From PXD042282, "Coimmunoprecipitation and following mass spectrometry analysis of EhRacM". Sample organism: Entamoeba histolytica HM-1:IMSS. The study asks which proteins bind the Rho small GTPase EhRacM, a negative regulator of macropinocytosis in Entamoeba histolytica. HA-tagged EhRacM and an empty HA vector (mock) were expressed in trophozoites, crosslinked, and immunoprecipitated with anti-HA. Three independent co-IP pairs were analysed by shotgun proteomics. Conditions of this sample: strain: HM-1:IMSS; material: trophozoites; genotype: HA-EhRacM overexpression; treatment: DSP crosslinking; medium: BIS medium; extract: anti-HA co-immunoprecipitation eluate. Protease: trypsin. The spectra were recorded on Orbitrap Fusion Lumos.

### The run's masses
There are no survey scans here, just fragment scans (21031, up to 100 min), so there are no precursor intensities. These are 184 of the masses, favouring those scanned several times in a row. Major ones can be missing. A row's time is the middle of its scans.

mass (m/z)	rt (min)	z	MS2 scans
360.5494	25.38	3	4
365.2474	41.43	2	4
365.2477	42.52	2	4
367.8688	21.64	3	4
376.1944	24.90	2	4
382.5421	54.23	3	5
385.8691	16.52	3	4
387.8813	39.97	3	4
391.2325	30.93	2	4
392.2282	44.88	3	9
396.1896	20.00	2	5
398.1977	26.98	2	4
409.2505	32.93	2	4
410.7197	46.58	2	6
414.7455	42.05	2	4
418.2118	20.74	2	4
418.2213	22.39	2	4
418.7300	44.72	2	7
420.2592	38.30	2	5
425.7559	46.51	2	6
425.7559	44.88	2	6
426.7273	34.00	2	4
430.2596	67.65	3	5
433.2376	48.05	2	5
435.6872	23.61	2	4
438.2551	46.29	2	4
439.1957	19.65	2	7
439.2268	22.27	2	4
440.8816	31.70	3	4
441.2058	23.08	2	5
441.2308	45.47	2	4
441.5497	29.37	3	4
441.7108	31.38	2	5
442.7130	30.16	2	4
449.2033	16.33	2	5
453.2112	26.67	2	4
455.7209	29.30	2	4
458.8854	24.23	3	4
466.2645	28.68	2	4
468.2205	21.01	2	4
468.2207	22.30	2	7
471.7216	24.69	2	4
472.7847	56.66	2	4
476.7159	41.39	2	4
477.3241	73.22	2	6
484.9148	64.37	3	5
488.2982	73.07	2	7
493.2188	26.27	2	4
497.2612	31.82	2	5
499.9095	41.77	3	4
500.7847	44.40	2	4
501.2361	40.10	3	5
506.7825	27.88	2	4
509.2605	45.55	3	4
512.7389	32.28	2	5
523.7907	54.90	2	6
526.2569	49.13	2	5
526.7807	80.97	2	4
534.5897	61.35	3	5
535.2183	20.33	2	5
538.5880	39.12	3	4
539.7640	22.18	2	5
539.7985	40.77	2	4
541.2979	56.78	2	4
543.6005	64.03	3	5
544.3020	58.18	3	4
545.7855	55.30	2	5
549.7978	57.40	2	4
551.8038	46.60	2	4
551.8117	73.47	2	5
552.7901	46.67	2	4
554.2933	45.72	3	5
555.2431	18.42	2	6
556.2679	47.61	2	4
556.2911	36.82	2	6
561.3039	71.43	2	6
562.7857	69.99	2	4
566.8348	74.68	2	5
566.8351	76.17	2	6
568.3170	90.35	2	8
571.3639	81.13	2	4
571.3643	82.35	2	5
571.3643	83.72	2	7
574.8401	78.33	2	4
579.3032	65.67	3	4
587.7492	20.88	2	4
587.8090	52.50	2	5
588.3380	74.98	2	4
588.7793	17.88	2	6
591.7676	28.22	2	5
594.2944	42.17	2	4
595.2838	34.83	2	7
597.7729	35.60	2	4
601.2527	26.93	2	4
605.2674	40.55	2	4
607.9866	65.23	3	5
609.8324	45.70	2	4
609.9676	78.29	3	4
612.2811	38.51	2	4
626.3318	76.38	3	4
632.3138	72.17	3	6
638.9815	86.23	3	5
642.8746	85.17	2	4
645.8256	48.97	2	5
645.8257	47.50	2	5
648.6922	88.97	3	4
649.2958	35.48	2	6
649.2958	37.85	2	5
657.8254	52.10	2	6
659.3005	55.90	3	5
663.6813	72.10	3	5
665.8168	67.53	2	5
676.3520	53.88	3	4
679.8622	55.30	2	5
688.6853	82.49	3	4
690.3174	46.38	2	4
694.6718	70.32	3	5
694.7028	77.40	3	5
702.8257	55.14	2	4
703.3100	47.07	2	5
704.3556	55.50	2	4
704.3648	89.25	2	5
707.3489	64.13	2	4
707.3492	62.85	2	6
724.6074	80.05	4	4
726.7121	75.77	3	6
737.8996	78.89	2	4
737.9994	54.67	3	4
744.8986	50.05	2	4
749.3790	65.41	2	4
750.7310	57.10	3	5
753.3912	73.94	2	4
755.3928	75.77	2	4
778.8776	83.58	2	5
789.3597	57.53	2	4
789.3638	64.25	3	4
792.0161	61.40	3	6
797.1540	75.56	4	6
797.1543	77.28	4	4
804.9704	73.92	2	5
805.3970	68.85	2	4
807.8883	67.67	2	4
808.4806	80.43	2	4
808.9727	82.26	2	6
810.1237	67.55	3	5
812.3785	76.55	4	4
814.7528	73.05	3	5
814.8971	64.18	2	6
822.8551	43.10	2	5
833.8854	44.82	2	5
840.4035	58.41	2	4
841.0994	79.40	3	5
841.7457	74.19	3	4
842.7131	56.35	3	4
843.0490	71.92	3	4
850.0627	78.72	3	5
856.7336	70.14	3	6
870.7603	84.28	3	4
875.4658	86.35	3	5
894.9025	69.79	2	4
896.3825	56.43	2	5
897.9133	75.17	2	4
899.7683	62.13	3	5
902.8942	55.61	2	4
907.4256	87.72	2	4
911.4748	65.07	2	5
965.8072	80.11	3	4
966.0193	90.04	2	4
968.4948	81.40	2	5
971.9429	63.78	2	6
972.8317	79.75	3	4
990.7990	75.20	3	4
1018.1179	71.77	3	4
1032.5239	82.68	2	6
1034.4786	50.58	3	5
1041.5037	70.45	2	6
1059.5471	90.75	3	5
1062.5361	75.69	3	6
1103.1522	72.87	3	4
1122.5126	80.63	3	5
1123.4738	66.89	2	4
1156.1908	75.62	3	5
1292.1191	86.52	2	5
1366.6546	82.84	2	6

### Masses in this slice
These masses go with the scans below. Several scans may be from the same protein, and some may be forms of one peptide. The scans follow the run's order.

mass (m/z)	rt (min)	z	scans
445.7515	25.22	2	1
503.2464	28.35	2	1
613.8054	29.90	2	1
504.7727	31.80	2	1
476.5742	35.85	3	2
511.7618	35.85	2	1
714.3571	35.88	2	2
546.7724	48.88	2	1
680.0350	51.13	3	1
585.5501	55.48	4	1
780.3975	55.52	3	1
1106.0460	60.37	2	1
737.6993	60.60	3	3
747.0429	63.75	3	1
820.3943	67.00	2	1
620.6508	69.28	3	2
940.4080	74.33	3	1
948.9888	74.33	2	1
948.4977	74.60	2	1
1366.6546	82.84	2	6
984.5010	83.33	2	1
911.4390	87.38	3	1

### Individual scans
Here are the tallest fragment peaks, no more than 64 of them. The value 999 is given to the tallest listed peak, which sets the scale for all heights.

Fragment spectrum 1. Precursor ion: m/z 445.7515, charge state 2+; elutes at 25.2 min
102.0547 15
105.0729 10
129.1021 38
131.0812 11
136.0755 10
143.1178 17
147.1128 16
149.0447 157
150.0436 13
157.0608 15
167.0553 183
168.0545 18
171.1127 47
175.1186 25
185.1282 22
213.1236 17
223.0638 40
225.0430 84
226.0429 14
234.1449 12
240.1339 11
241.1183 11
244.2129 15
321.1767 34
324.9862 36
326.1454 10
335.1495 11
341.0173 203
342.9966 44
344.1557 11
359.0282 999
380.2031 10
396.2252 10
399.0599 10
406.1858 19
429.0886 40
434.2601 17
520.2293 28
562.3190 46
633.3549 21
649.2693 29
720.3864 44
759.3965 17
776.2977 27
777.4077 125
Top hit: IGSAGAISSK - 0.99
Protein: Purine nucleoside phosphorylase, putative (EHI_130930, C4LXG1)
Matched peaks: y1 (147.1128) | y2 (234.1449) | y3 (321.1767) | y4 (434.2601) | y6 (562.3190) | y7 (633.3549) | y8 (720.3864) | y9 (777.4077) | b2 (171.1127) | y1-H2O (129.1021) | y9-H2O (759.3965) | y9-H2O(2+) (380.2031) | b3-H2O (240.1339) | a2 (143.1178)

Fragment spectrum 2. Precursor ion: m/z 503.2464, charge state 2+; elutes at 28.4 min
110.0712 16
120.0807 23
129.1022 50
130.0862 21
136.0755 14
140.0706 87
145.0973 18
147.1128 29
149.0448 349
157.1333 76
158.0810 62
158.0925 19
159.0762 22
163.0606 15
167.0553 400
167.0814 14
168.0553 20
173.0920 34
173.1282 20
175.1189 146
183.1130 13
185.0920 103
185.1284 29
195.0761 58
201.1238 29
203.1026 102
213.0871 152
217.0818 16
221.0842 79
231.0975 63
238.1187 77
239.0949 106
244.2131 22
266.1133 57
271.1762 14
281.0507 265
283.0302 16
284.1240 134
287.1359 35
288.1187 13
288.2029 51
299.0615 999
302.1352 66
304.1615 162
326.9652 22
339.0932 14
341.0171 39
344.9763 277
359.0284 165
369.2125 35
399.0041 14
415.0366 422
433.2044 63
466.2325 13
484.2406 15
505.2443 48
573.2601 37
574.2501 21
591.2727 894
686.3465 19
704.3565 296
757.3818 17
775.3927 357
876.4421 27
Top hit: ETALSAEER - 0.99
Protein: Purine nucleoside phosphorylase, putative (EHI_130930, C4LXG1)
Matched peaks: y1 (175.1189) | y2 (304.1615) | y3 (433.2044) | y5 (591.2727) | y6 (704.3565) | y7 (775.3927) | y8 (876.4421) | b2 (231.0975) | b3 (302.1352) | y1-NH3 (158.0925) | y2-NH3 (287.1359) | y5-H2O (573.2601) | y5-NH3 (574.2501) | y6-H2O (686.3465) | y7-H2O (757.3818) | b2-H2O (213.0871) | b3-H2O (284.1240) | b5-H2O (484.2406) | a2 (203.1026) | internal SAE (288.1187)

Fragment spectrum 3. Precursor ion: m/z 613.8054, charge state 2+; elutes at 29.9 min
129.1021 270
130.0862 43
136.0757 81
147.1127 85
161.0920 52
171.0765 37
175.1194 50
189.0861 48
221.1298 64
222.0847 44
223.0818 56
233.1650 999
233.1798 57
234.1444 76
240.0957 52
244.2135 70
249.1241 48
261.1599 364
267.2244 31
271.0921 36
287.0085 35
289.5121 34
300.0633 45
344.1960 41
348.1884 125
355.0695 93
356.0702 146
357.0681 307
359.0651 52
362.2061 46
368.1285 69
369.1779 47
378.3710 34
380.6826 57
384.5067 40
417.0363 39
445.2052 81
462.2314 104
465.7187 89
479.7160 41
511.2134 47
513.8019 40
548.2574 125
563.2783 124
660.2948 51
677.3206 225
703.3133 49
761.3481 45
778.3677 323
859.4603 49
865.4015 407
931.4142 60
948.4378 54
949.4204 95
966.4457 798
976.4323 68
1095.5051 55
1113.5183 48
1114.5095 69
Top hit: LFTSTNTNNSK - 0.99
Protein: Sjogren's syndrome/scleroderma autoantigen 1 (Autoantigen p27) protein (EHI_006840, C4M0F7)
Matched peaks: y1 (147.1127) | y2 (234.1444) | y3 (348.1884) | y4 (462.2314) | y5 (563.2783) | y6 (677.3206) | y7 (778.3677) | y8 (865.4015) | y9 (966.4457) | y10 (1113.5183) | b2 (261.1599) | b3 (362.2061) | y1-H2O (129.1021) | y1-NH3 (130.0862) | y4-NH3 (445.2052) | y6-NH3 (660.2948) | y7-NH3 (761.3481) | y7-H2O(2+) (380.6826) | y9-H2O (948.4378) | y9-NH3 (949.4204) | y10-H2O (1095.5051) | y10-H2O(2+) (548.2574) | b3-H2O (344.1960) | b9-NH3 (976.4323) | a2 (233.1650) | internal TS-CO (161.0920) | internal TS-H2O (171.0765) | internal TS (189.0861) | internal FT-CO (221.1298) | internal FT (249.1241)

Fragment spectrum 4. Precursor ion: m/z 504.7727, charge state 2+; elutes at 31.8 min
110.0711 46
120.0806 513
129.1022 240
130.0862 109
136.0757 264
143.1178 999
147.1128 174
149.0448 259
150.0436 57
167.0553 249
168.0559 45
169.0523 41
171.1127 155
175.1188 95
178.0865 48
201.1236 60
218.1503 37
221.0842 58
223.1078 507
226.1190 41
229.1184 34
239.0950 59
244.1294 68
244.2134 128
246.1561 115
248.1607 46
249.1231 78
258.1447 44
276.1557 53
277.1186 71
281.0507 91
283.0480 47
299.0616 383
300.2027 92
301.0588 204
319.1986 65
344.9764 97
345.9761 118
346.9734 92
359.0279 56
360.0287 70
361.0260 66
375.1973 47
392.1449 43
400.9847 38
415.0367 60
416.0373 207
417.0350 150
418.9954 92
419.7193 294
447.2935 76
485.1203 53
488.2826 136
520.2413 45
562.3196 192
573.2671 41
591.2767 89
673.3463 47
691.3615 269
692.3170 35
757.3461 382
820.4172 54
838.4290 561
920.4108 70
Top hit: GIFEDKATK - 0.99
Protein: Aldehyde-alcohol dehydrogenase 2 (ADH2, Q24803)
Matched peaks: y1 (147.1128) | y2 (248.1607) | y3 (319.1986) | y4 (447.2935) | y5 (562.3196) | y6 (691.3615) | y7 (838.4290) | y7(2+) (419.7193) | b2 (171.1127) | y1-H2O (129.1022) | y1-NH3 (130.0862) | y6-H2O (673.3463) | y7-H2O (820.4172) | a2 (143.1178) | internal FED (392.1449) | internal FEDK (520.2413) | F immonium (120.0806)

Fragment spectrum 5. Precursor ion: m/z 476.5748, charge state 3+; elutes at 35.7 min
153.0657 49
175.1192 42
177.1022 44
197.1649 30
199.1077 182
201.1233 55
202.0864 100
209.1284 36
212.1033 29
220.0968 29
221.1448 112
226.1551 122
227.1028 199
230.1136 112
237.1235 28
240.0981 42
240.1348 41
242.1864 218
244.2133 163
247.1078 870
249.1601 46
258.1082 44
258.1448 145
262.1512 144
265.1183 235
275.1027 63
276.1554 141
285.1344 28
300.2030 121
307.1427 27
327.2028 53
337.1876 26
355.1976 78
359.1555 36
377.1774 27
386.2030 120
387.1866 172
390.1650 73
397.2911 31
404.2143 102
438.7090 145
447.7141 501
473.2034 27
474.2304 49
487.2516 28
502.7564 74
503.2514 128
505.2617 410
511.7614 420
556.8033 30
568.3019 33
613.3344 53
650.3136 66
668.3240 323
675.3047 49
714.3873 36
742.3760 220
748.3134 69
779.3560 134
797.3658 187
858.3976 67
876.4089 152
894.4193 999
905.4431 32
Top hit: EYLKPEYTQEK - 0.99
Protein: Aldehyde-alcohol dehydrogenase 2 (ADH2, Q24803)
Matched peaks: y2 (276.1554) | y3 (404.2143) | y4 (505.2617) | y5 (668.3240) | y6 (797.3658) | y7 (894.4193) | y7(2+) (447.7141) | y8(2+) (511.7614) | y9(2+) (568.3019) | y2-H2O (258.1448) | y3-H2O (386.2030) | y3-NH3 (387.1866) | y4-H2O (487.2516) | y5-H2O (650.3136) | y6-H2O (779.3560) | y7-H2O (876.4089) | y7-H2O(2+) (438.7090) | y8-H2O(2+) (502.7564) | y8-NH3(2+) (503.2514) | b2-H2O (275.1027) | b5-H2O (613.3344) | b6-H2O (742.3760) | b7-H2O (905.4431) | a2 (265.1183) | internal PE-CO (199.1077) | internal TQ-H2O (212.1033) | internal KP (226.1551) | internal PE (227.1028) | internal TQ (230.1136) | internal QE-H2O (240.0981) | internal LK (242.1864) | internal QE (258.1082) | internal KPE-H2O (337.1876) | internal KPE (355.1976) | internal TQE (359.1555) | internal PEY (390.1650) | internal PEYTQE (748.3134)

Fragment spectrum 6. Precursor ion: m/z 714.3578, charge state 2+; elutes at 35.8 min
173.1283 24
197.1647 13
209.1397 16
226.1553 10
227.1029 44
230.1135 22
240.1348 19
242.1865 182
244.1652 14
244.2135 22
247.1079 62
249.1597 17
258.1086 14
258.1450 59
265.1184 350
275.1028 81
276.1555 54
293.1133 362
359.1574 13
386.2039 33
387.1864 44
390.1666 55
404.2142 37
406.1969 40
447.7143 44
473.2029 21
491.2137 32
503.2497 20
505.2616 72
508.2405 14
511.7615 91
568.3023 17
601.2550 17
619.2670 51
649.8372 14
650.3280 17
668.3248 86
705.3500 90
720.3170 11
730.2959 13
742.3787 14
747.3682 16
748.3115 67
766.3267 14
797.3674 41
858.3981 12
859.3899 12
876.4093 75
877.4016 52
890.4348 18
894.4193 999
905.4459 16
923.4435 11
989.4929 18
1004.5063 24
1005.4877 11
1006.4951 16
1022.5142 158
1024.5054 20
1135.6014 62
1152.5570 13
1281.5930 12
The same neutral mass as scan 5, at another charge and at about the same time. Recurring here: scan 5's y3, y4, y5, y6, y7, y7(2+), y8(2+) and y9(2+).
Top hit: EYLKPEYTQEK - 0.99
Protein: Aldehyde-alcohol dehydrogenase 2 (ADH2, Q24803)
Matched peaks: y2 (276.1555) | y3 (404.2142) | y4 (505.2616) | y5 (668.3248) | y6 (797.3674) | y7 (894.4193) | y7(2+) (447.7143) | y8 (1022.5142) | y8(2+) (511.7615) | y9 (1135.6014) | y9(2+) (568.3023) | y10(2+) (649.8372) | b2 (293.1133) | b3 (406.1969) | b7 (923.4435) | b8 (1024.5054) | b9 (1152.5570) | b10 (1281.5930) | y2-H2O (258.1450) | y3-H2O (386.2039) | y3-NH3 (387.1864) | y7-H2O (876.4093) | y7-NH3 (877.4016) | y8-H2O (1004.5063) | y8-NH3 (1005.4877) | y8-NH3(2+) (503.2497) | b2-H2O (275.1028) | b6-H2O (742.3787) | b7-H2O (905.4459) | b8-H2O (1006.4951) | a2 (265.1184) | precursor-H2O(2+) (705.3500) | internal KP (226.1553) | internal PE (227.1029) | internal TQ (230.1135) | internal LK (242.1865) | internal QE (258.1086) | internal TQE (359.1574) | internal PEY (390.1666) | internal PEYT (491.2137) | internal PEYTQE (748.3115)

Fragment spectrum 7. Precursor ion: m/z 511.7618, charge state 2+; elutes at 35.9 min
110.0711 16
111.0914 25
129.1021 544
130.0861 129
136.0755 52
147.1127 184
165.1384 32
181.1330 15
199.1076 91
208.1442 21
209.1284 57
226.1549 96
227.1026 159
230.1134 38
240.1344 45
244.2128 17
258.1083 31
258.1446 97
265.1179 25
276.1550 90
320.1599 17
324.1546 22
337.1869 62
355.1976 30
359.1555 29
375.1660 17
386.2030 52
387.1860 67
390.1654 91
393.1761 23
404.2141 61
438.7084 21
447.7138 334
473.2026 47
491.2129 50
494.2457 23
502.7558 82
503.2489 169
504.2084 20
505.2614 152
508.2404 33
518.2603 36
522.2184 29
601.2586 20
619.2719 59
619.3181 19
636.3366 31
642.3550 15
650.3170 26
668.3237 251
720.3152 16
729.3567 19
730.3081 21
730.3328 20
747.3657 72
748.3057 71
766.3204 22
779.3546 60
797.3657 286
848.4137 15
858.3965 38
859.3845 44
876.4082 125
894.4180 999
Against scan 6, the neutral mass is about 405.19 Da lighter. Recurring here: that scan's y2, y3, y4, y5, y6, y7 and y7(2+). Shifted by that mass: scan 6's b7 to 518.2603 (b4 here), b9 to 747.3657 (b6 here), b10 to 876.4082 (b7 here).
Top hit: KPEYTQEK - 0.99
Protein: Aldehyde-alcohol dehydrogenase 2 (ADH2, Q24803)
Matched peaks: y1 (147.1127) | y2 (276.1550) | y3 (404.2141) | y4 (505.2614) | y5 (668.3237) | y6 (797.3657) | y7 (894.4180) | y7(2+) (447.7138) | b2 (226.1549) | b3 (355.1976) | b4 (518.2603) | b6 (747.3657) | b7 (876.4082) | b7(2+) (438.7084) | y1-H2O (129.1021) | y1-NH3 (130.0861) | y2-H2O (258.1446) | y3-H2O (386.2030) | y3-NH3 (387.1860) | y5-H2O (650.3170) | y6-H2O (779.3546) | b2-H2O (208.1442) | b2-NH3 (209.1284) | b3-H2O (337.1869) | b6-H2O (729.3567) | b6-NH3 (730.3328) | b7-H2O (858.3965) | b7-NH3 (859.3845) | a7 (848.4137) | precursor-H2O(2+) (502.7558) | precursor-NH3(2+) (503.2489) | internal PE-CO (199.1076) | internal PE (227.1026) | internal TQ (230.1134) | internal QE (258.1083) | internal YT (265.1179) | internal TQE (359.1555) | internal YTQ-H2O (375.1660) | internal PEY (390.1654) | internal YTQ (393.1761) | internal PEYT (491.2129) | internal EYTQ (522.2184) | internal PEYTQ (619.2719) | Y immonium (136.0755)

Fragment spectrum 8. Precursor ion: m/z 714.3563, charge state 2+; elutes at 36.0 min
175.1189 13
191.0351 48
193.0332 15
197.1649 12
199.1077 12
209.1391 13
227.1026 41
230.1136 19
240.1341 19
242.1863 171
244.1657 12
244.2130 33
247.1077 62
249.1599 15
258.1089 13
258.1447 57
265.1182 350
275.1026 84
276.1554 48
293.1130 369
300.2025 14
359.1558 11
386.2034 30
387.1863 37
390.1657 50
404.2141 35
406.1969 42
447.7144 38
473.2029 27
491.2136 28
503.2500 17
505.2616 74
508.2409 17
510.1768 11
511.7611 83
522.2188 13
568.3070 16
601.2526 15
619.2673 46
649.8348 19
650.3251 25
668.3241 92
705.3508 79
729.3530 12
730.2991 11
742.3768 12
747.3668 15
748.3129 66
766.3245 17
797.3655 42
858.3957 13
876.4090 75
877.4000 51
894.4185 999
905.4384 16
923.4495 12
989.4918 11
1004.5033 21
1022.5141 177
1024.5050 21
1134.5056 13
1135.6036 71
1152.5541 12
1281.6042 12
The same precursor as scan 6 and at about the same time. The peaks in common include scan 6's y6, y7, y7(2+), y8, y8(2+), y9, y9(2+) and y10(2+).
Top hit: EYLKPEYTQEK - 0.99
Protein: Aldehyde-alcohol dehydrogenase 2 (ADH2, Q24803)
Matched peaks: y2 (276.1554) | y3 (404.2141) | y4 (505.2616) | y5 (668.3241) | y6 (797.3655) | y7 (894.4185) | y7(2+) (447.7144) | y8 (1022.5141) | y8(2+) (511.7611) | y9 (1135.6036) | y9(2+) (568.3070) | y10(2+) (649.8348) | b2 (293.1130) | b3 (406.1969) | b7 (923.4495) | b8 (1024.5050) | b9 (1152.5541) | b10 (1281.6042) | y2-H2O (258.1447) | y3-H2O (386.2034) | y3-NH3 (387.1863) | y7-H2O (876.4090) | y7-NH3 (877.4000) | y8-H2O (1004.5033) | y8-NH3(2+) (503.2500) | b2-H2O (275.1026) | b6-H2O (742.3768) | b7-H2O (905.4384) | a2 (265.1182) | precursor-H2O(2+) (705.3508) | internal PE-CO (199.1077) | internal PE (227.1026) | internal TQ (230.1136) | internal LK (242.1863) | internal QE (258.1089) | internal TQE (359.1558) | internal PEY (390.1657) | internal PEYT (491.2136) | internal EYTQ (522.2188) | internal PEYTQE (748.3129)

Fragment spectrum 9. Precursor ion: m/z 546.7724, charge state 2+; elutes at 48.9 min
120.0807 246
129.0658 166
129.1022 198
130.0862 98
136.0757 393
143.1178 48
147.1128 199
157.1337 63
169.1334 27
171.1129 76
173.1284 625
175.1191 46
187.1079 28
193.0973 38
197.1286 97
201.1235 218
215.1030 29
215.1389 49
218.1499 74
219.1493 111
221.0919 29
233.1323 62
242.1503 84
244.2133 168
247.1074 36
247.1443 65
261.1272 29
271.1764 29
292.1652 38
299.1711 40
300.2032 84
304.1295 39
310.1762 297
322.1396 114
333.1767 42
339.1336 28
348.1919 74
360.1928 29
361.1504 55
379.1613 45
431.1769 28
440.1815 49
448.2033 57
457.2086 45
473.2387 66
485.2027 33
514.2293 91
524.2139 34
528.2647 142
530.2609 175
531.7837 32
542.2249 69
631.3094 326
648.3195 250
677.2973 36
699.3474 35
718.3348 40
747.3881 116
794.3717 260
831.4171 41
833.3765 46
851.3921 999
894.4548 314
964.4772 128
Top hit: GALGYTGYYK - 0.99
Protein: Purine nucleoside phosphorylase, putative (EHI_130930, C4LXG1)
Matched peaks: y1 (147.1128) | y2 (310.1762) | y3 (473.2387) | y4 (530.2609) | y5 (631.3094) | y6 (794.3717) | y7 (851.3921) | y8 (964.4772) | b2 (129.0658) | b3 (242.1503) | b4 (299.1711) | y1-H2O (129.1022) | y1-NH3 (130.0862) | y2-H2O (292.1652) | y7-H2O (833.3765) | a4 (271.1764) | internal LG-CO (143.1178) | internal LG (171.1129) | internal GY-CO (193.0973) | internal GY (221.0919) | internal GYT-H2O (304.1295) | internal GYT (322.1396) | internal GYTG (379.1613) | internal YTGY (485.2027) | Y immonium (136.0757)

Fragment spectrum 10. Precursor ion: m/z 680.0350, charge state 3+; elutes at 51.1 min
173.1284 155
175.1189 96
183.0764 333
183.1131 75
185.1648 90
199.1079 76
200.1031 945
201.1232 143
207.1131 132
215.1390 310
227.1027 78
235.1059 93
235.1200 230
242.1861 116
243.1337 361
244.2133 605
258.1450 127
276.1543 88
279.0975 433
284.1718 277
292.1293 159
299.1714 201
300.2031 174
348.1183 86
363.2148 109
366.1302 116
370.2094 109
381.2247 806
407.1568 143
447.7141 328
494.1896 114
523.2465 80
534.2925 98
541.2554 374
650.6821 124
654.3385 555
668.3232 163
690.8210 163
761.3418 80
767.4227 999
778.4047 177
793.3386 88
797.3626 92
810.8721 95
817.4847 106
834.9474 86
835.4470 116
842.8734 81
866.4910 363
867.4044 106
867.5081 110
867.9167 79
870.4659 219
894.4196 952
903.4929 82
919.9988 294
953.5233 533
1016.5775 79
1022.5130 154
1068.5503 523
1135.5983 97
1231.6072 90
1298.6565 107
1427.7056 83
Relative to scan 5, this peptide measures about 610.38 Da heavier. Recurring here: scan 5's y2, y5, y6, y7 and y7(2+).
Top hit: AQVALKEYLKPEYTQEK - 0.99
Protein: Aldehyde-alcohol dehydrogenase 2 (ADH2, Q24803)
Matched peaks: y2 (276.1543) | y5 (668.3232) | y6 (797.3626) | y7 (894.4196) | y7(2+) (447.7141) | y8 (1022.5130) | y9 (1135.5983) | y10 (1298.6565) | y11 (1427.7056) | y12(2+) (778.4047) | y13(2+) (834.9474) | y14(2+) (870.4659) | y15(2+) (919.9988) | b2 (200.1031) | b3 (299.1714) | b4 (370.2094) | b8 (903.4929) | b9 (1016.5775) | b13(2+) (767.4227) | y2-H2O (258.1450) | b2-NH3 (183.0764) | internal LKEY (534.2925) | y13(2+) M+1 (835.4470)
Another precursor seems to contribute: GAYDSVLLC[+57.0215]PHK (2+, m/z 680.34): y2 (284.1718) | b3 (292.1293) | y3 (381.2247) | b4 (407.1568) | b5 (494.1896) | y4 (541.2554) | y5 (654.3385) | y7 (866.4910) | y8 (953.5233) | y9 (1068.5503) | y10 (1231.6072)

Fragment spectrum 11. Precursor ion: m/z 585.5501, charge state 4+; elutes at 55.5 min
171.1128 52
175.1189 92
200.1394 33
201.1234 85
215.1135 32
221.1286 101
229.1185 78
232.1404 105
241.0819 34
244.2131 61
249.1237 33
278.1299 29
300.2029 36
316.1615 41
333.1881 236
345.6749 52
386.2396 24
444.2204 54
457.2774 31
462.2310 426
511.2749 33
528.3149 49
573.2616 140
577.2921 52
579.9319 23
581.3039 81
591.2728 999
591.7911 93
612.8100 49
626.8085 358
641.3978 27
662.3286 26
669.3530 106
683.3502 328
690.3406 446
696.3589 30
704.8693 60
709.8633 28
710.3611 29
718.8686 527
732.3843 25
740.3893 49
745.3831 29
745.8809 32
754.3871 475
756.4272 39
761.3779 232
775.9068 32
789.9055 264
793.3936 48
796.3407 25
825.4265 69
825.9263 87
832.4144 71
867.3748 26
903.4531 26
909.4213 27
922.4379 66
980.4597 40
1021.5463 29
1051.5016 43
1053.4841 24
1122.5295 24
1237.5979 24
Top hit: KASVAALDQHC[+57.0215]ALAAAAVEETGR - 0.99
Protein: Aldehyde-alcohol dehydrogenase 2 (ADH2, Q24803)
Matched peaks: y1 (175.1189) | y2 (232.1404) | y3 (333.1881) | y4 (462.2310) | y5 (591.2728) | y6 (690.3406) | y6(2+) (345.6749) | y7 (761.3779) | y8 (832.4144) | y9 (903.4531) | b2 (200.1394) | b4 (386.2396) | b5 (457.2774) | b6 (528.3149) | b7 (641.3978) | b8 (756.4272) | b10 (1021.5463) | b10(2+) (511.2749) | b12(2+) (626.8085) | b13(2+) (683.3502) | b14(2+) (718.8686) | b15(2+) (754.3871) | b16(2+) (789.9055) | b17(2+) (825.4265) | y2-NH3 (215.1135) | y3-NH3 (316.1615) | y4-H2O (444.2204) | y5-H2O (573.2616) | b14-H2O(2+) (709.8633) | b14-NH3(2+) (710.3611) | b15-H2O(2+) (745.3831) | b15-NH3(2+) (745.8809) | internal VA (171.1128) | internal LD-CO (201.1234) | internal LD (229.1185) | b17(2+) M+1 (825.9263)

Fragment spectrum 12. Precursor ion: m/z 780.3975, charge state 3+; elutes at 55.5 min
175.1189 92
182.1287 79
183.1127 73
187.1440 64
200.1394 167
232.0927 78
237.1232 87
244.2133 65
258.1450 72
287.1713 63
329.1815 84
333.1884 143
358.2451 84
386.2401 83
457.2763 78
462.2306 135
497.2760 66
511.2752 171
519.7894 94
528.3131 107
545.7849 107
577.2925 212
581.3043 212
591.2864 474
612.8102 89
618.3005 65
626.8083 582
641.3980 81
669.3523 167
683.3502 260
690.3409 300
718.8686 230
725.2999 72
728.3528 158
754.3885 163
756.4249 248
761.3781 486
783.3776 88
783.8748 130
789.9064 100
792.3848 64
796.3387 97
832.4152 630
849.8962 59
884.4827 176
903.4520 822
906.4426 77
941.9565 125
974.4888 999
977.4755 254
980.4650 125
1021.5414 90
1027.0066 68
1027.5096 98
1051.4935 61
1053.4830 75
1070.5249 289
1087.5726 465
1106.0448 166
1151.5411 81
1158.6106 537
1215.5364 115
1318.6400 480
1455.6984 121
Same neutral mass as scan 11, at another charge and at about the same time. Recurring here: that scan's b16(2+), y1, y3, y4, y6, y7, y8 and y9.
Top hit: KASVAALDQHC[+57.0215]ALAAAAVEETGR - 0.99
Protein: Aldehyde-alcohol dehydrogenase 2 (ADH2, Q24803)
Matched peaks: y1 (175.1189) | y3 (333.1884) | y4 (462.2306) | y6 (690.3409) | y7 (761.3781) | y8 (832.4152) | y9 (903.4520) | y10 (974.4888) | y11 (1087.5726) | y12 (1158.6106) | y13 (1318.6400) | y14 (1455.6984) | y14(2+) (728.3528) | y15(2+) (792.3848) | y16(2+) (849.8962) | y17(2+) (906.4426) | y18(2+) (941.9565) | y19(2+) (977.4755) | y20(2+) (1027.0066) | y21(2+) (1070.5249) | y22(2+) (1106.0448) | b2 (200.1394) | b3 (287.1713) | b4 (386.2401) | b5 (457.2763) | b6 (528.3131) | b7 (641.3980) | b8 (756.4249) | b9 (884.4827) | b10 (1021.5414) | b10(2+) (511.2752) | b11(2+) (591.2864) | b12(2+) (626.8083) | b13(2+) (683.3502) | b14(2+) (718.8686) | b15(2+) (754.3885) | b16(2+) (789.9064) | y15-H2O(2+) (783.3776) | y15-NH3(2+) (783.8748) | b2-H2O (182.1287) | b2-NH3 (183.1127) | b12-NH3(2+) (618.3005) | a4 (358.2451) | internal ASV (258.1450) | internal ASVA (329.1815) | y20(2+) M+1 (1027.5096)

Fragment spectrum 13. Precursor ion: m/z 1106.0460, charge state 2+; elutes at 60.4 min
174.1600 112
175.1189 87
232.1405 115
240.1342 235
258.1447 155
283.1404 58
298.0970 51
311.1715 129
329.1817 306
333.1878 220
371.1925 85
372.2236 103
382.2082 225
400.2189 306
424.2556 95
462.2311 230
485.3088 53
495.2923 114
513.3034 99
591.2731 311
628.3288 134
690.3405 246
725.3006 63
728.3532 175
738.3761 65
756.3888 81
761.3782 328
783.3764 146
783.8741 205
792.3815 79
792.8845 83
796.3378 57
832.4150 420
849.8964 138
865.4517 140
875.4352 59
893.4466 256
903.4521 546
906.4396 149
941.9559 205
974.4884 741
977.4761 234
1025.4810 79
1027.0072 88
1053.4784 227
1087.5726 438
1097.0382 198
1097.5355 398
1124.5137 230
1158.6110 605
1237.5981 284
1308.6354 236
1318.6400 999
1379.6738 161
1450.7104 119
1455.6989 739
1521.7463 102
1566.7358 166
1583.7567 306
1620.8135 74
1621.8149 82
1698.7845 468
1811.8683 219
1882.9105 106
Against scan 12, the neutral mass is about 128.09 Da lighter. The peaks in common include scan 12's y14, y14(2+), y15(2+), y16(2+), y17(2+), y18(2+), y19(2+) and y20(2+). Shifted by that mass: that scan's b4 to 258.1447 (b3 here), b5 to 329.1817 (b4 here), b6 to 400.2189 (b5 here), b7 to 513.3034 (b6 here), b8 to 628.3288 (b7 here).
Top hit: ASVAALDQHC[+57.0215]ALAAAAVEETGR - 0.99
Protein: Aldehyde-alcohol dehydrogenase 2 (ADH2, Q24803)
Matched peaks: y1 (175.1189) | y2 (232.1405) | y3 (333.1878) | y4 (462.2311) | y5 (591.2731) | y6 (690.3405) | y7 (761.3782) | y8 (832.4150) | y9 (903.4521) | y10 (974.4884) | y11 (1087.5726) | y12 (1158.6110) | y13 (1318.6400) | y14 (1455.6989) | y14(2+) (728.3532) | y15 (1583.7567) | y15(2+) (792.3815) | y16 (1698.7845) | y16(2+) (849.8964) | y17 (1811.8683) | y17(2+) (906.4396) | y18 (1882.9105) | y18(2+) (941.9559) | y19(2+) (977.4761) | y20(2+) (1027.0072) | b3 (258.1447) | b4 (329.1817) | b5 (400.2189) | b6 (513.3034) | b7 (628.3288) | b8 (756.3888) | b9 (893.4466) | b10 (1053.4784) | b11 (1124.5137) | b12 (1237.5981) | b13 (1308.6354) | b14 (1379.6738) | b15 (1450.7104) | b16 (1521.7463) | b17 (1620.8135) | b18(2+) (875.4352) | y15-NH3 (1566.7358) | y15-H2O(2+) (783.3764) | y15-NH3(2+) (783.8741) | b3-H2O (240.1342) | b4-H2O (311.1715) | b5-H2O (382.2082) | b6-H2O (495.2923) | b8-H2O (738.3761) | a5 (372.2236) | a6 (485.3088) | a9 (865.4517) | a10 (1025.4810) | precursor-H2O(2+) (1097.0382) | precursor-NH3(2+) (1097.5355) | internal HC[+57.0215] (298.0970) | internal AALD (371.1925) | y15(2+) M+1 (792.8845) | b17 M+1 (1621.8149)

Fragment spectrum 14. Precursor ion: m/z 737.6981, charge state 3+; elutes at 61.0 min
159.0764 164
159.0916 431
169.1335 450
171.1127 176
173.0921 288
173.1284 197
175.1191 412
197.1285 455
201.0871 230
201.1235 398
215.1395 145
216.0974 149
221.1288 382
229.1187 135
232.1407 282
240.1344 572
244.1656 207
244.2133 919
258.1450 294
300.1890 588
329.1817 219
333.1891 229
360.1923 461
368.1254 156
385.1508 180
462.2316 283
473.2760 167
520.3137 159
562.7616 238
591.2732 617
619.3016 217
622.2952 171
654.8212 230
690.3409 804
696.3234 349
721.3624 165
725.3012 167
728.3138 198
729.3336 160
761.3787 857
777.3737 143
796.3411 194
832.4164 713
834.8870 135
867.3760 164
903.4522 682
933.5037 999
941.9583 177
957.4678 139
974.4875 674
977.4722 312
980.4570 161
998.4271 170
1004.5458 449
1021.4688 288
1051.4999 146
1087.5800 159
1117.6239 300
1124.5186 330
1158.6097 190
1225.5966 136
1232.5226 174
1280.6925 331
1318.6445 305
The same neutral mass as scan 13, at another charge. Shared peaks include scan 13's y8, y9, y10, y11, y12, y13, y18(2+) and y19(2+).
Top hit: ASVAALDQHC[+57.0215]ALAAAAVEETGR - 0.99
Protein: Aldehyde-alcohol dehydrogenase 2 (ADH2, Q24803)
Matched peaks: y1 (175.1191) | y2 (232.1407) | y3 (333.1891) | y4 (462.2316) | y5 (591.2732) | y6 (690.3409) | y7 (761.3787) | y8 (832.4164) | y9 (903.4522) | y10 (974.4875) | y11 (1087.5800) | y12 (1158.6097) | y13 (1318.6445) | y18(2+) (941.9583) | y19(2+) (977.4722) | b2 (159.0764) | b3 (258.1450) | b4 (329.1817) | b11 (1124.5186) | b11(2+) (562.7616) | b12(2+) (619.3016) | b13(2+) (654.8212) | y10-NH3 (957.4678) | b3-H2O (240.1344) | internal VA (171.1127) | internal LD-CO (201.1235) | internal LD (229.1187)

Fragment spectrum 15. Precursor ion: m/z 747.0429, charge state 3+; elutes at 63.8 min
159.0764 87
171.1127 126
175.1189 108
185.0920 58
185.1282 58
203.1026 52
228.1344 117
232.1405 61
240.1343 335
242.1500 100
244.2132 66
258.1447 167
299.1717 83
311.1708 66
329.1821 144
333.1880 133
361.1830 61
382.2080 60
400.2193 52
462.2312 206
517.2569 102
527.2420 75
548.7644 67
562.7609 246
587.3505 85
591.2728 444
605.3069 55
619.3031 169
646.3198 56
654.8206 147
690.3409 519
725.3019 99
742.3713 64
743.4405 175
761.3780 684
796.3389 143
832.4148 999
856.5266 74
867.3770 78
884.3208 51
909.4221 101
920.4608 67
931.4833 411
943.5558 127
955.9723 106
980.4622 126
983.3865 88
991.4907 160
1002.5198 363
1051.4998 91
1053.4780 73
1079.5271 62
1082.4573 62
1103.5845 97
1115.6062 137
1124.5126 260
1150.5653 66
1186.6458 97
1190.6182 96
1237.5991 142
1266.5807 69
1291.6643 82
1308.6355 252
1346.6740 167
Top hit: ASVAALDQHC[+57.0215]ALAVAAVEETGR - 0.99
Protein: a variant or close relative of Aldehyde-alcohol dehydrogenase 2 (ADH2, Q24803)
Matched peaks: y1 (175.1189) | y2 (232.1405) | y3 (333.1880) | y4 (462.2312) | y5 (591.2728) | y6 (690.3409) | y7 (761.3780) | y8 (832.4148) | y9 (931.4833) | y10 (1002.5198) | y11 (1115.6062) | y12 (1186.6458) | y13 (1346.6740) | y14(2+) (742.3713) | y17(2+) (920.4608) | y18(2+) (955.9723) | y19(2+) (991.4907) | b2 (159.0764) | b3 (258.1447) | b4 (329.1821) | b5 (400.2193) | b10 (1053.4780) | b10(2+) (527.2420) | b11 (1124.5126) | b11(2+) (562.7609) | b12 (1237.5991) | b12(2+) (619.3031) | b13 (1308.6355) | b13(2+) (654.8206) | b3-H2O (240.1343) | b4-H2O (311.1708) | b5-H2O (382.2080) | internal VA (171.1127) | internal AL (185.1282) | internal VAA (242.1500)

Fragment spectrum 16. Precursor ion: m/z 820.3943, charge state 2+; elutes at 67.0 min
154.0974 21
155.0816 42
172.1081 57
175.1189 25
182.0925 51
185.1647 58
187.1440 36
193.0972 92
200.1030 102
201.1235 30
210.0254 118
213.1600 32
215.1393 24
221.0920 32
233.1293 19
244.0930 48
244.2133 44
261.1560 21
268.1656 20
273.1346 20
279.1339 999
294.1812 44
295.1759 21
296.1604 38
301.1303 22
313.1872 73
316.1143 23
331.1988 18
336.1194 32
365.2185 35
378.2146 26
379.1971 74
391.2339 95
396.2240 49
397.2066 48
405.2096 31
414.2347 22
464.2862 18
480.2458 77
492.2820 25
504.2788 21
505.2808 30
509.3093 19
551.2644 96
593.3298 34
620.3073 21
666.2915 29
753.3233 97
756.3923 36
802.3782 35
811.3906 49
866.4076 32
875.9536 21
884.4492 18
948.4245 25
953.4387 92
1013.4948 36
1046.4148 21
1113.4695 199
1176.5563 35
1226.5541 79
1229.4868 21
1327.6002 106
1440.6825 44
Top hit: QALTIC[+57.0215]SISDC[+57.0215]PFK - 0.99
Protein: Purine nucleoside phosphorylase, putative (EHI_130930, C4LXG1)
Matched peaks: y2 (294.1812) | y3 (391.2339) | y4 (551.2644) | y5 (666.2915) | y6 (753.3233) | y7 (866.4076) | y8 (953.4387) | y9 (1113.4695) | y10 (1226.5541) | y11 (1327.6002) | y12 (1440.6825) | b2 (200.1030) | b3 (313.1872) | b4 (414.2347) | b2-H2O (182.0925) | b3-H2O (295.1759) | b3-NH3 (296.1604) | b4-H2O (396.2240) | b4-NH3 (397.2066) | b5-H2O (509.3093) | a2 (172.1081) | precursor-H2O(2+) (811.3906)

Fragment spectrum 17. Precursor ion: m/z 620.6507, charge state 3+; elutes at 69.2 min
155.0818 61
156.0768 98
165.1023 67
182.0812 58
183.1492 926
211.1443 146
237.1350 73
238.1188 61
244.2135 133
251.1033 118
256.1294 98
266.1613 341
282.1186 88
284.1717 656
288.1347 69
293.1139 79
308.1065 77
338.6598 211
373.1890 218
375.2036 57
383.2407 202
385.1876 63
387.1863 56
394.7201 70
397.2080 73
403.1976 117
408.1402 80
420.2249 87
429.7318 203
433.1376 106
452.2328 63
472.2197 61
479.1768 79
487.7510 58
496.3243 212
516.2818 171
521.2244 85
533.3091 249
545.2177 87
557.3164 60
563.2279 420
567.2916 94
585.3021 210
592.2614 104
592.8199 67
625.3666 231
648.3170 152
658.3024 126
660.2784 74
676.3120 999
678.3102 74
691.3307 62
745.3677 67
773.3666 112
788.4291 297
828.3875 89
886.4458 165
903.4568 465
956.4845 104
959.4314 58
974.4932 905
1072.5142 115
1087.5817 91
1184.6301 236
Top hit: LPGTFC[+57.0215]PIADYELVHK - 0.98
Protein: Purine nucleoside phosphorylase, putative (EHI_130930, C4LXG1)
Matched peaks: y2 (284.1717) | y3 (383.2407) | y4 (496.3243) | y5 (625.3666) | y6 (788.4291) | y6(2+) (394.7201) | y7 (903.4568) | y7(2+) (452.2328) | y8 (974.4932) | y8(2+) (487.7510) | y9 (1087.5817) | y10 (1184.6301) | y10(2+) (592.8199) | b2 (211.1443) | b5 (516.2818) | b6 (676.3120) | b7 (773.3666) | b8 (886.4458) | b10 (1072.5142) | y2-H2O (266.1613) | y8-H2O (956.4845) | b6-H2O (658.3024) | a2 (183.1492) | a6 (648.3170) | a7 (745.3677) | internal PG (155.0818) | internal VH (237.1350) | internal PGT-H2O (238.1188) | internal PGT (256.1294) | internal YE (293.1139) | internal FC[+57.0215] (308.1065) | internal PIAD (397.2080) | internal PGTF (403.1976) | internal DYE (408.1402) | internal ADYE (479.1768) | internal DYEL (521.2244) | internal PGTFC[+57.0215] (563.2279) | internal PGTFC[+57.0215]P (660.2784)

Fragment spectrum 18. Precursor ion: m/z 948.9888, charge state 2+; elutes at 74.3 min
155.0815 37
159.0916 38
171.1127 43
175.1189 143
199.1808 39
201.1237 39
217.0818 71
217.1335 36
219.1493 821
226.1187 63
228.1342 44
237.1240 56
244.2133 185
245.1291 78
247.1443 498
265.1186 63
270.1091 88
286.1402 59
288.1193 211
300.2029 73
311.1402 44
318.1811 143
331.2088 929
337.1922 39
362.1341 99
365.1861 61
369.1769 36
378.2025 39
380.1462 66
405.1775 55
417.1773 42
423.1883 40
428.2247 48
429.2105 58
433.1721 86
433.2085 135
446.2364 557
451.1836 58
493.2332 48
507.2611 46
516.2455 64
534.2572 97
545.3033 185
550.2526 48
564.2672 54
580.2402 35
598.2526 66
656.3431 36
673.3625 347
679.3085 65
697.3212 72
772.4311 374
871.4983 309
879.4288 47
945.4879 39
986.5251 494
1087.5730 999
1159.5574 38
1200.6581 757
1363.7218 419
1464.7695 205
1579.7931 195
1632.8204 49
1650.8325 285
Top hit: FVADTYLTDVVQVN[+0.9840]GVR - 0.99
Protein: Purine nucleoside phosphorylase, putative (EHI_130930, C4LXG1)
Matched peaks: y1 (175.1189) | y3 (331.2088) | y4 (446.2364) | y5 (545.3033) | y6 (673.3625) | y7 (772.4311) | y8 (871.4983) | y9 (986.5251) | y10 (1087.5730) | y11 (1200.6581) | y12 (1363.7218) | y13 (1464.7695) | y14 (1579.7931) | y15 (1650.8325) | b2 (247.1443) | b3 (318.1811) | b4 (433.2085) | b5 (534.2572) | b6 (697.3212) | y4-H2O (428.2247) | y4-NH3 (429.2105) | y15-H2O (1632.8204) | b5-H2O (516.2455) | b6-H2O (679.3085) | a2 (219.1493) | internal VA (171.1127) | internal DT (217.0818) | internal VQ (228.1342) | internal TY-CO (237.1240) | internal TY (265.1186) | internal ADT-H2O (270.1091) | internal VAD (286.1402) | internal ADT (288.1193) | internal DTY-H2O (362.1341) | internal TYL (378.2025) | internal DTY (380.1462) | internal ADTY (451.1836)

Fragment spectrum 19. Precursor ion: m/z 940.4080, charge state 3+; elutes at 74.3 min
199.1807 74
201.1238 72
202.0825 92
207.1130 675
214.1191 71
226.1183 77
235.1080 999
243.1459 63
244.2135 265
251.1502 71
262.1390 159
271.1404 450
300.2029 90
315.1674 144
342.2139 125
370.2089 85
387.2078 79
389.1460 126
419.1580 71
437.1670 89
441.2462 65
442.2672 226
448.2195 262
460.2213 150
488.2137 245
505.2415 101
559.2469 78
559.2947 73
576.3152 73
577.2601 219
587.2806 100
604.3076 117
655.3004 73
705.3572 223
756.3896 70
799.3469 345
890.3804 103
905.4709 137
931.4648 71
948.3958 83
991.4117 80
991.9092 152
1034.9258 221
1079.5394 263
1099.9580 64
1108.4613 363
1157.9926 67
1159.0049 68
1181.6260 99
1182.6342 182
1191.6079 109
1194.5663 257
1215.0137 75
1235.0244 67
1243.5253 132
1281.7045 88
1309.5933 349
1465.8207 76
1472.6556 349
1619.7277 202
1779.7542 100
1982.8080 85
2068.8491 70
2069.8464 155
Top hit: YAVGNVFSSDC[+57.0215]FYDDSSSLKEWDK - 0.99
Protein: Purine nucleoside phosphorylase, putative (EHI_130930, C4LXG1)
Matched peaks: y2 (262.1390) | y3 (448.2195) | y4 (577.2601) | y5 (705.3572) | y7 (905.4709) | y9 (1079.5394) | y10 (1194.5663) | y11 (1309.5933) | y11(2+) (655.3004) | y12 (1472.6556) | y13 (1619.7277) | y14 (1779.7542) | y14(2+) (890.3804) | y16(2+) (991.4117) | y17 (2068.8491) | y17(2+) (1034.9258) | y18(2+) (1108.4613) | y19(2+) (1157.9926) | y20(2+) (1215.0137) | y21(2+) (1243.5253) | b2 (235.1080) | b5 (505.2415) | b6 (604.3076) | y4-H2O (559.2469) | y21-NH3(2+) (1235.0244) | b5-NH3 (488.2137) | b6-NH3 (587.2806) | a2 (207.1130) | a6 (576.3152) | internal SL (201.1238) | internal NV (214.1191) | internal VGN (271.1404) | internal VGNV (370.2089) | internal FSSD (437.1670) | y16(2+) M+1 (991.9092) | y17 M+1 (2069.8464)

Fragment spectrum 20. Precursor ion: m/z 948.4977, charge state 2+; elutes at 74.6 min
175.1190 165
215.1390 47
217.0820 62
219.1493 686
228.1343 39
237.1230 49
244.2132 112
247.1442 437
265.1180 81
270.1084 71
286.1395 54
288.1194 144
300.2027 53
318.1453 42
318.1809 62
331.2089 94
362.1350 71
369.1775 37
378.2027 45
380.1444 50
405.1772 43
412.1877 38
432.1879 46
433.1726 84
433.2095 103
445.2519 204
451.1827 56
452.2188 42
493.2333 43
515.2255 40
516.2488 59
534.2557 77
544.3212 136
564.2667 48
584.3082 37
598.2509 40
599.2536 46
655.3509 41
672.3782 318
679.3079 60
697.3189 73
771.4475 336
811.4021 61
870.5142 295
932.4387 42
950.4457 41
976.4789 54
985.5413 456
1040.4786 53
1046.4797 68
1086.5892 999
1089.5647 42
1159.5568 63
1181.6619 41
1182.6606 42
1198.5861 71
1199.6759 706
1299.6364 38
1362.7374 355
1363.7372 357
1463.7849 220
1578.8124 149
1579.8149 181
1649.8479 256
Compared with scan 18, this peptide measures about 0.98 Da lighter. The peaks in common include that scan's b2, b3, b4, b5, b6, y1 and y3. Moved by the same mass: scan 18's y4 to 445.2519, y5 to 544.3212, y6 to 672.3782, y7 to 771.4475, y8 to 870.5142.
Top hit: FVADTYLTDVVQVNGVR - 0.99
Protein: Purine nucleoside phosphorylase, putative (EHI_130930, C4LXG1)
Matched peaks: y1 (175.1190) | y3 (331.2089) | y4 (445.2519) | y5 (544.3212) | y6 (672.3782) | y7 (771.4475) | y8 (870.5142) | y9 (985.5413) | y10 (1086.5892) | y11 (1199.6759) | y12 (1362.7374) | y13 (1463.7849) | y14 (1578.8124) | y15 (1649.8479) | b2 (247.1442) | b3 (318.1809) | b4 (433.2095) | b5 (534.2557) | b6 (697.3189) | y6-NH3 (655.3509) | y11-H2O (1181.6619) | b5-H2O (516.2488) | b6-H2O (679.3079) | a2 (219.1493) | internal LT (215.1390) | internal DT (217.0820) | internal VQ (228.1343) | internal TY-CO (237.1230) | internal TY (265.1180) | internal ADT-H2O (270.1084) | internal VAD (286.1395) | internal ADT (288.1194) | internal DTY-H2O (362.1350) | internal TYL (378.2027) | internal DTY (380.1444) | internal ADTY (451.1827) | y11-H2O M+1 (1182.6606) | y12 M+1 (1363.7372) | y14 M+1 (1579.8149)
Another precursor seems to contribute: AEDKPIDYNIPGYNTINDLVM[+15.9949]GM[+15.9949]TK (3+, m/z 948.79): y4 (452.2188) | y5 (599.2536) | y7 (811.4021) | b8 (932.4387) | y9 (1040.4786) | b9 (1046.4797) | b10 (1159.5568)

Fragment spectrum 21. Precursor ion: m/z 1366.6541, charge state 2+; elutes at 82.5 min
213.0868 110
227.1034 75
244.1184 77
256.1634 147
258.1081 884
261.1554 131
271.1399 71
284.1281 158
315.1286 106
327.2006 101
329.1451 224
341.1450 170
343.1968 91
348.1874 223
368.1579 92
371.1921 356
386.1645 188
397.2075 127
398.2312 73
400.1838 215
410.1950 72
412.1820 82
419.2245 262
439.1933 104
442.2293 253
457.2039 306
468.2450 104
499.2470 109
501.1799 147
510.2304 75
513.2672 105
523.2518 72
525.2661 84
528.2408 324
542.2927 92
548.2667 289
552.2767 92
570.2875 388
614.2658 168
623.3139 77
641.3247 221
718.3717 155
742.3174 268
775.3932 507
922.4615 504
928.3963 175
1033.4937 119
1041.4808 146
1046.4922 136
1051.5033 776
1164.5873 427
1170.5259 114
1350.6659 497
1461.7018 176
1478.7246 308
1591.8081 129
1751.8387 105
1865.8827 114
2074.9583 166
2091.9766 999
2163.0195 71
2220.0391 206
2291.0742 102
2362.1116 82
Top hit: DAAIAAGAPENC[+57.0215]IQWIEFGGIEASNK - 0.99
Protein: a variant or close relative of Aldehyde-alcohol dehydrogenase 2 (ADH2, Q24803)
Matched peaks: y2 (261.1554) | y3 (348.1874) | y4 (419.2245) | y5 (548.2667) | y7 (718.3717) | y8 (775.3932) | y9 (922.4615) | y10 (1051.5033) | y11 (1164.5873) | y12 (1350.6659) | y13 (1478.7246) | y14 (1591.8081) | y15 (1751.8387) | y16 (1865.8827) | y18 (2091.9766) | y18(2+) (1046.4922) | y19 (2163.0195) | y20 (2220.0391) | y21 (2291.0742) | y22 (2362.1116) | b3 (258.1081) | b4 (371.1921) | b5 (442.2293) | b6 (513.2672) | b7 (570.2875) | b8 (641.3247) | y10-H2O (1033.4937) | y13-NH3 (1461.7018) | y18-NH3 (2074.9583) | b7-H2O (552.2767) | b8-H2O (623.3139) | a4 (343.1968) | a7 (542.2927) | internal PE (227.1034) | internal AAI (256.1634) | internal AAGA (271.1399) | internal AAIA (327.2006) | internal PEN (341.1450) | internal APEN (412.1820) | internal PENC[+57.0215]IQ (742.3174)

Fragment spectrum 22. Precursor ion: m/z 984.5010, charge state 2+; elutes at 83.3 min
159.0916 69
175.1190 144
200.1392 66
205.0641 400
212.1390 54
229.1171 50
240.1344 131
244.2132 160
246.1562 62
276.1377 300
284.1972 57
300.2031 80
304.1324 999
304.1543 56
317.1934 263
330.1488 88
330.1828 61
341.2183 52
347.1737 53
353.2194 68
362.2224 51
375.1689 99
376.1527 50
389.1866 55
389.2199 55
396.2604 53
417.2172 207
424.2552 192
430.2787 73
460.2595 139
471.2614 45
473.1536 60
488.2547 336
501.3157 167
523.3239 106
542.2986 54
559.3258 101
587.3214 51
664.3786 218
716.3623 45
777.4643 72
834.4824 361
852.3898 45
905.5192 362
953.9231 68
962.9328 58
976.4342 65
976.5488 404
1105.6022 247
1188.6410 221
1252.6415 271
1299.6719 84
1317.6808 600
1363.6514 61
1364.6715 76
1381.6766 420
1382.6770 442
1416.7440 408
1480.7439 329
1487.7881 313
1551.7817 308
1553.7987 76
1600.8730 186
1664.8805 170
Top hit: M[+15.9949]GVLAVEM[+15.9949]EAAGLYAIAAR - 0.99
Protein: Purine nucleoside phosphorylase, putative (EHI_130930, C4LXG1)
Matched peaks: y1 (175.1190) | y2 (246.1562) | y3 (317.1934) | y4 (430.2787) | y5 (501.3157) | y6 (664.3786) | y7 (777.4643) | y8 (834.4824) | y9 (905.5192) | y10 (976.5488) | y11 (1105.6022) | y12 (1252.6415) | y13 (1381.6766) | y14 (1480.7439) | y15 (1551.7817) | y16 (1664.8805) | b2 (205.0641) | b3 (304.1324) | b4 (417.2172) | b5 (488.2547) | b6 (587.3214) | b7 (716.3623) | y12-CH4SO (1188.6410) | y13-CH4SO (1317.6808) | y14-CH4SO (1416.7440) | y15-CH4SO (1487.7881) | y16-CH4SO (1600.8730) | b3-CH4SO (240.1344) | b4-CH4SO (353.2194) | b5-CH4SO (424.2552) | b6-CH4SO (523.3239) | a3 (276.1377) | a4 (389.2199) | a5 (460.2595) | a6 (559.3258) | internal VE (229.1171) | internal VLA (284.1972) | internal GVLA (341.2183) | internal VEM[+15.9949] (376.1527) | y13 M+1 (1382.6770)

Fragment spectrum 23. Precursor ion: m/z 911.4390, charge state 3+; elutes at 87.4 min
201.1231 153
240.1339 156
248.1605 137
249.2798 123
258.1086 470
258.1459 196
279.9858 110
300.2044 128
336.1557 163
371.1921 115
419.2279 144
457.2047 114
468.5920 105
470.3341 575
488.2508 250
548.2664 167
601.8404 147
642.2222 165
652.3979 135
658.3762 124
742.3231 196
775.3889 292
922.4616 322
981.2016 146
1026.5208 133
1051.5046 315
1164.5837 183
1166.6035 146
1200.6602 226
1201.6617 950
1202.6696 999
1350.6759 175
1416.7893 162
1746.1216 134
The same neutral mass as scan 21, in a different charge state, but 5 min later. The peaks in common include scan 21's b4, y4, y5, y8, y9, y10, y11 and y12.
Top hit: DAAIAAGAPENC[+57.0215]IQWIEFGGIEASNK - 0.90
Protein: a variant or close relative of Aldehyde-alcohol dehydrogenase 2 (ADH2, Q24803)
Matched peaks: y4 (419.2279) | y5 (548.2664) | y8 (775.3889) | y9 (922.4616) | y10 (1051.5046) | y11 (1164.5837) | y12 (1350.6759) | b3 (258.1086) | b4 (371.1921) | internal PENC[+57.0215]IQ (742.3231)

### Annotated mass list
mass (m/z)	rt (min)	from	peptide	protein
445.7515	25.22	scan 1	IGSAGAISSK	Purine nucleoside phosphorylase, putative (C4LXG1)
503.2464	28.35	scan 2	ETALSAEER	Purine nucleoside phosphorylase, putative (C4LXG1)
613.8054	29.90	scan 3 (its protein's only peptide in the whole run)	LFTSTNTNNSK	Sjogren's syndrome/scleroderma autoantigen 1 (Autoantigen p27) protein (C4M0F7) (rests on one peptide)
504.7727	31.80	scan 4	GIFEDKATK	ADH2
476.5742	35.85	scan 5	EYLKPEYTQEK	ADH2
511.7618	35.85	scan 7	KPEYTQEK	ADH2
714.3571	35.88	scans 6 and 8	EYLKPEYTQEK	ADH2
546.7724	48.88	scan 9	GALGYTGYYK	Purine nucleoside phosphorylase, putative (C4LXG1)
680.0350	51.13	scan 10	AQVALKEYLKPEYTQEK	ADH2
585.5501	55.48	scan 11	KASVAALDQHC[+57.0215]ALAAAAVEETGR	ADH2
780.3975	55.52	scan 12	KASVAALDQHC[+57.0215]ALAAAAVEETGR	ADH2
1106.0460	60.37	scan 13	ASVAALDQHC[+57.0215]ALAAAAVEETGR	ADH2
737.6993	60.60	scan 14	ASVAALDQHC[+57.0215]ALAAAAVEETGR	ADH2
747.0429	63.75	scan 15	ASVAALDQHC[+57.0215]ALAVAAVEETGR	a variant or close relative of ADH2
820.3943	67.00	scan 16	QALTIC[+57.0215]SISDC[+57.0215]PFK	Purine nucleoside phosphorylase, putative (C4LXG1)
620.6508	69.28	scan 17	LPGTFC[+57.0215]PIADYELVHK	Purine nucleoside phosphorylase, putative (C4LXG1)
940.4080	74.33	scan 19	YAVGNVFSSDC[+57.0215]FYDDSSSLKEWDK	Purine nucleoside phosphorylase, putative (C4LXG1)
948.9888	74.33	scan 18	FVADTYLTDVVQVN[+0.9840]GVR	Purine nucleoside phosphorylase, putative (C4LXG1)
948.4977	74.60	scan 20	FVADTYLTDVVQVNGVR	Purine nucleoside phosphorylase, putative (C4LXG1)
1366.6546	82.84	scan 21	DAAIAAGAPENC[+57.0215]IQWIEFGGIEASNK	a variant or close relative of ADH2
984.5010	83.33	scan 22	M[+15.9949]GVLAVEM[+15.9949]EAAGLYAIAAR	Purine nucleoside phosphorylase, putative (C4LXG1)
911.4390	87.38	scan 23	DAAIAAGAPENC[+57.0215]IQWIEFGGIEASNK	a variant or close relative of ADH2

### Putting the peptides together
- Scans 1, 2, 9, 16, 17, 18, 19, 20 and 22: 8 peptides of Purine nucleoside phosphorylase, putative (EHI_130930, C4LXG1). These scans cover residues 31-57, 92-101, 125-140, 152-194 and 198-220 of its 235 residues.
- Scans 4, 5, 6, 7, 8, 10, 11, 12, 13, 14, 15, 21 and 23: 8 peptides of Aldehyde-alcohol dehydrogenase 2 (ADH2, Q24803) or of its close relatives.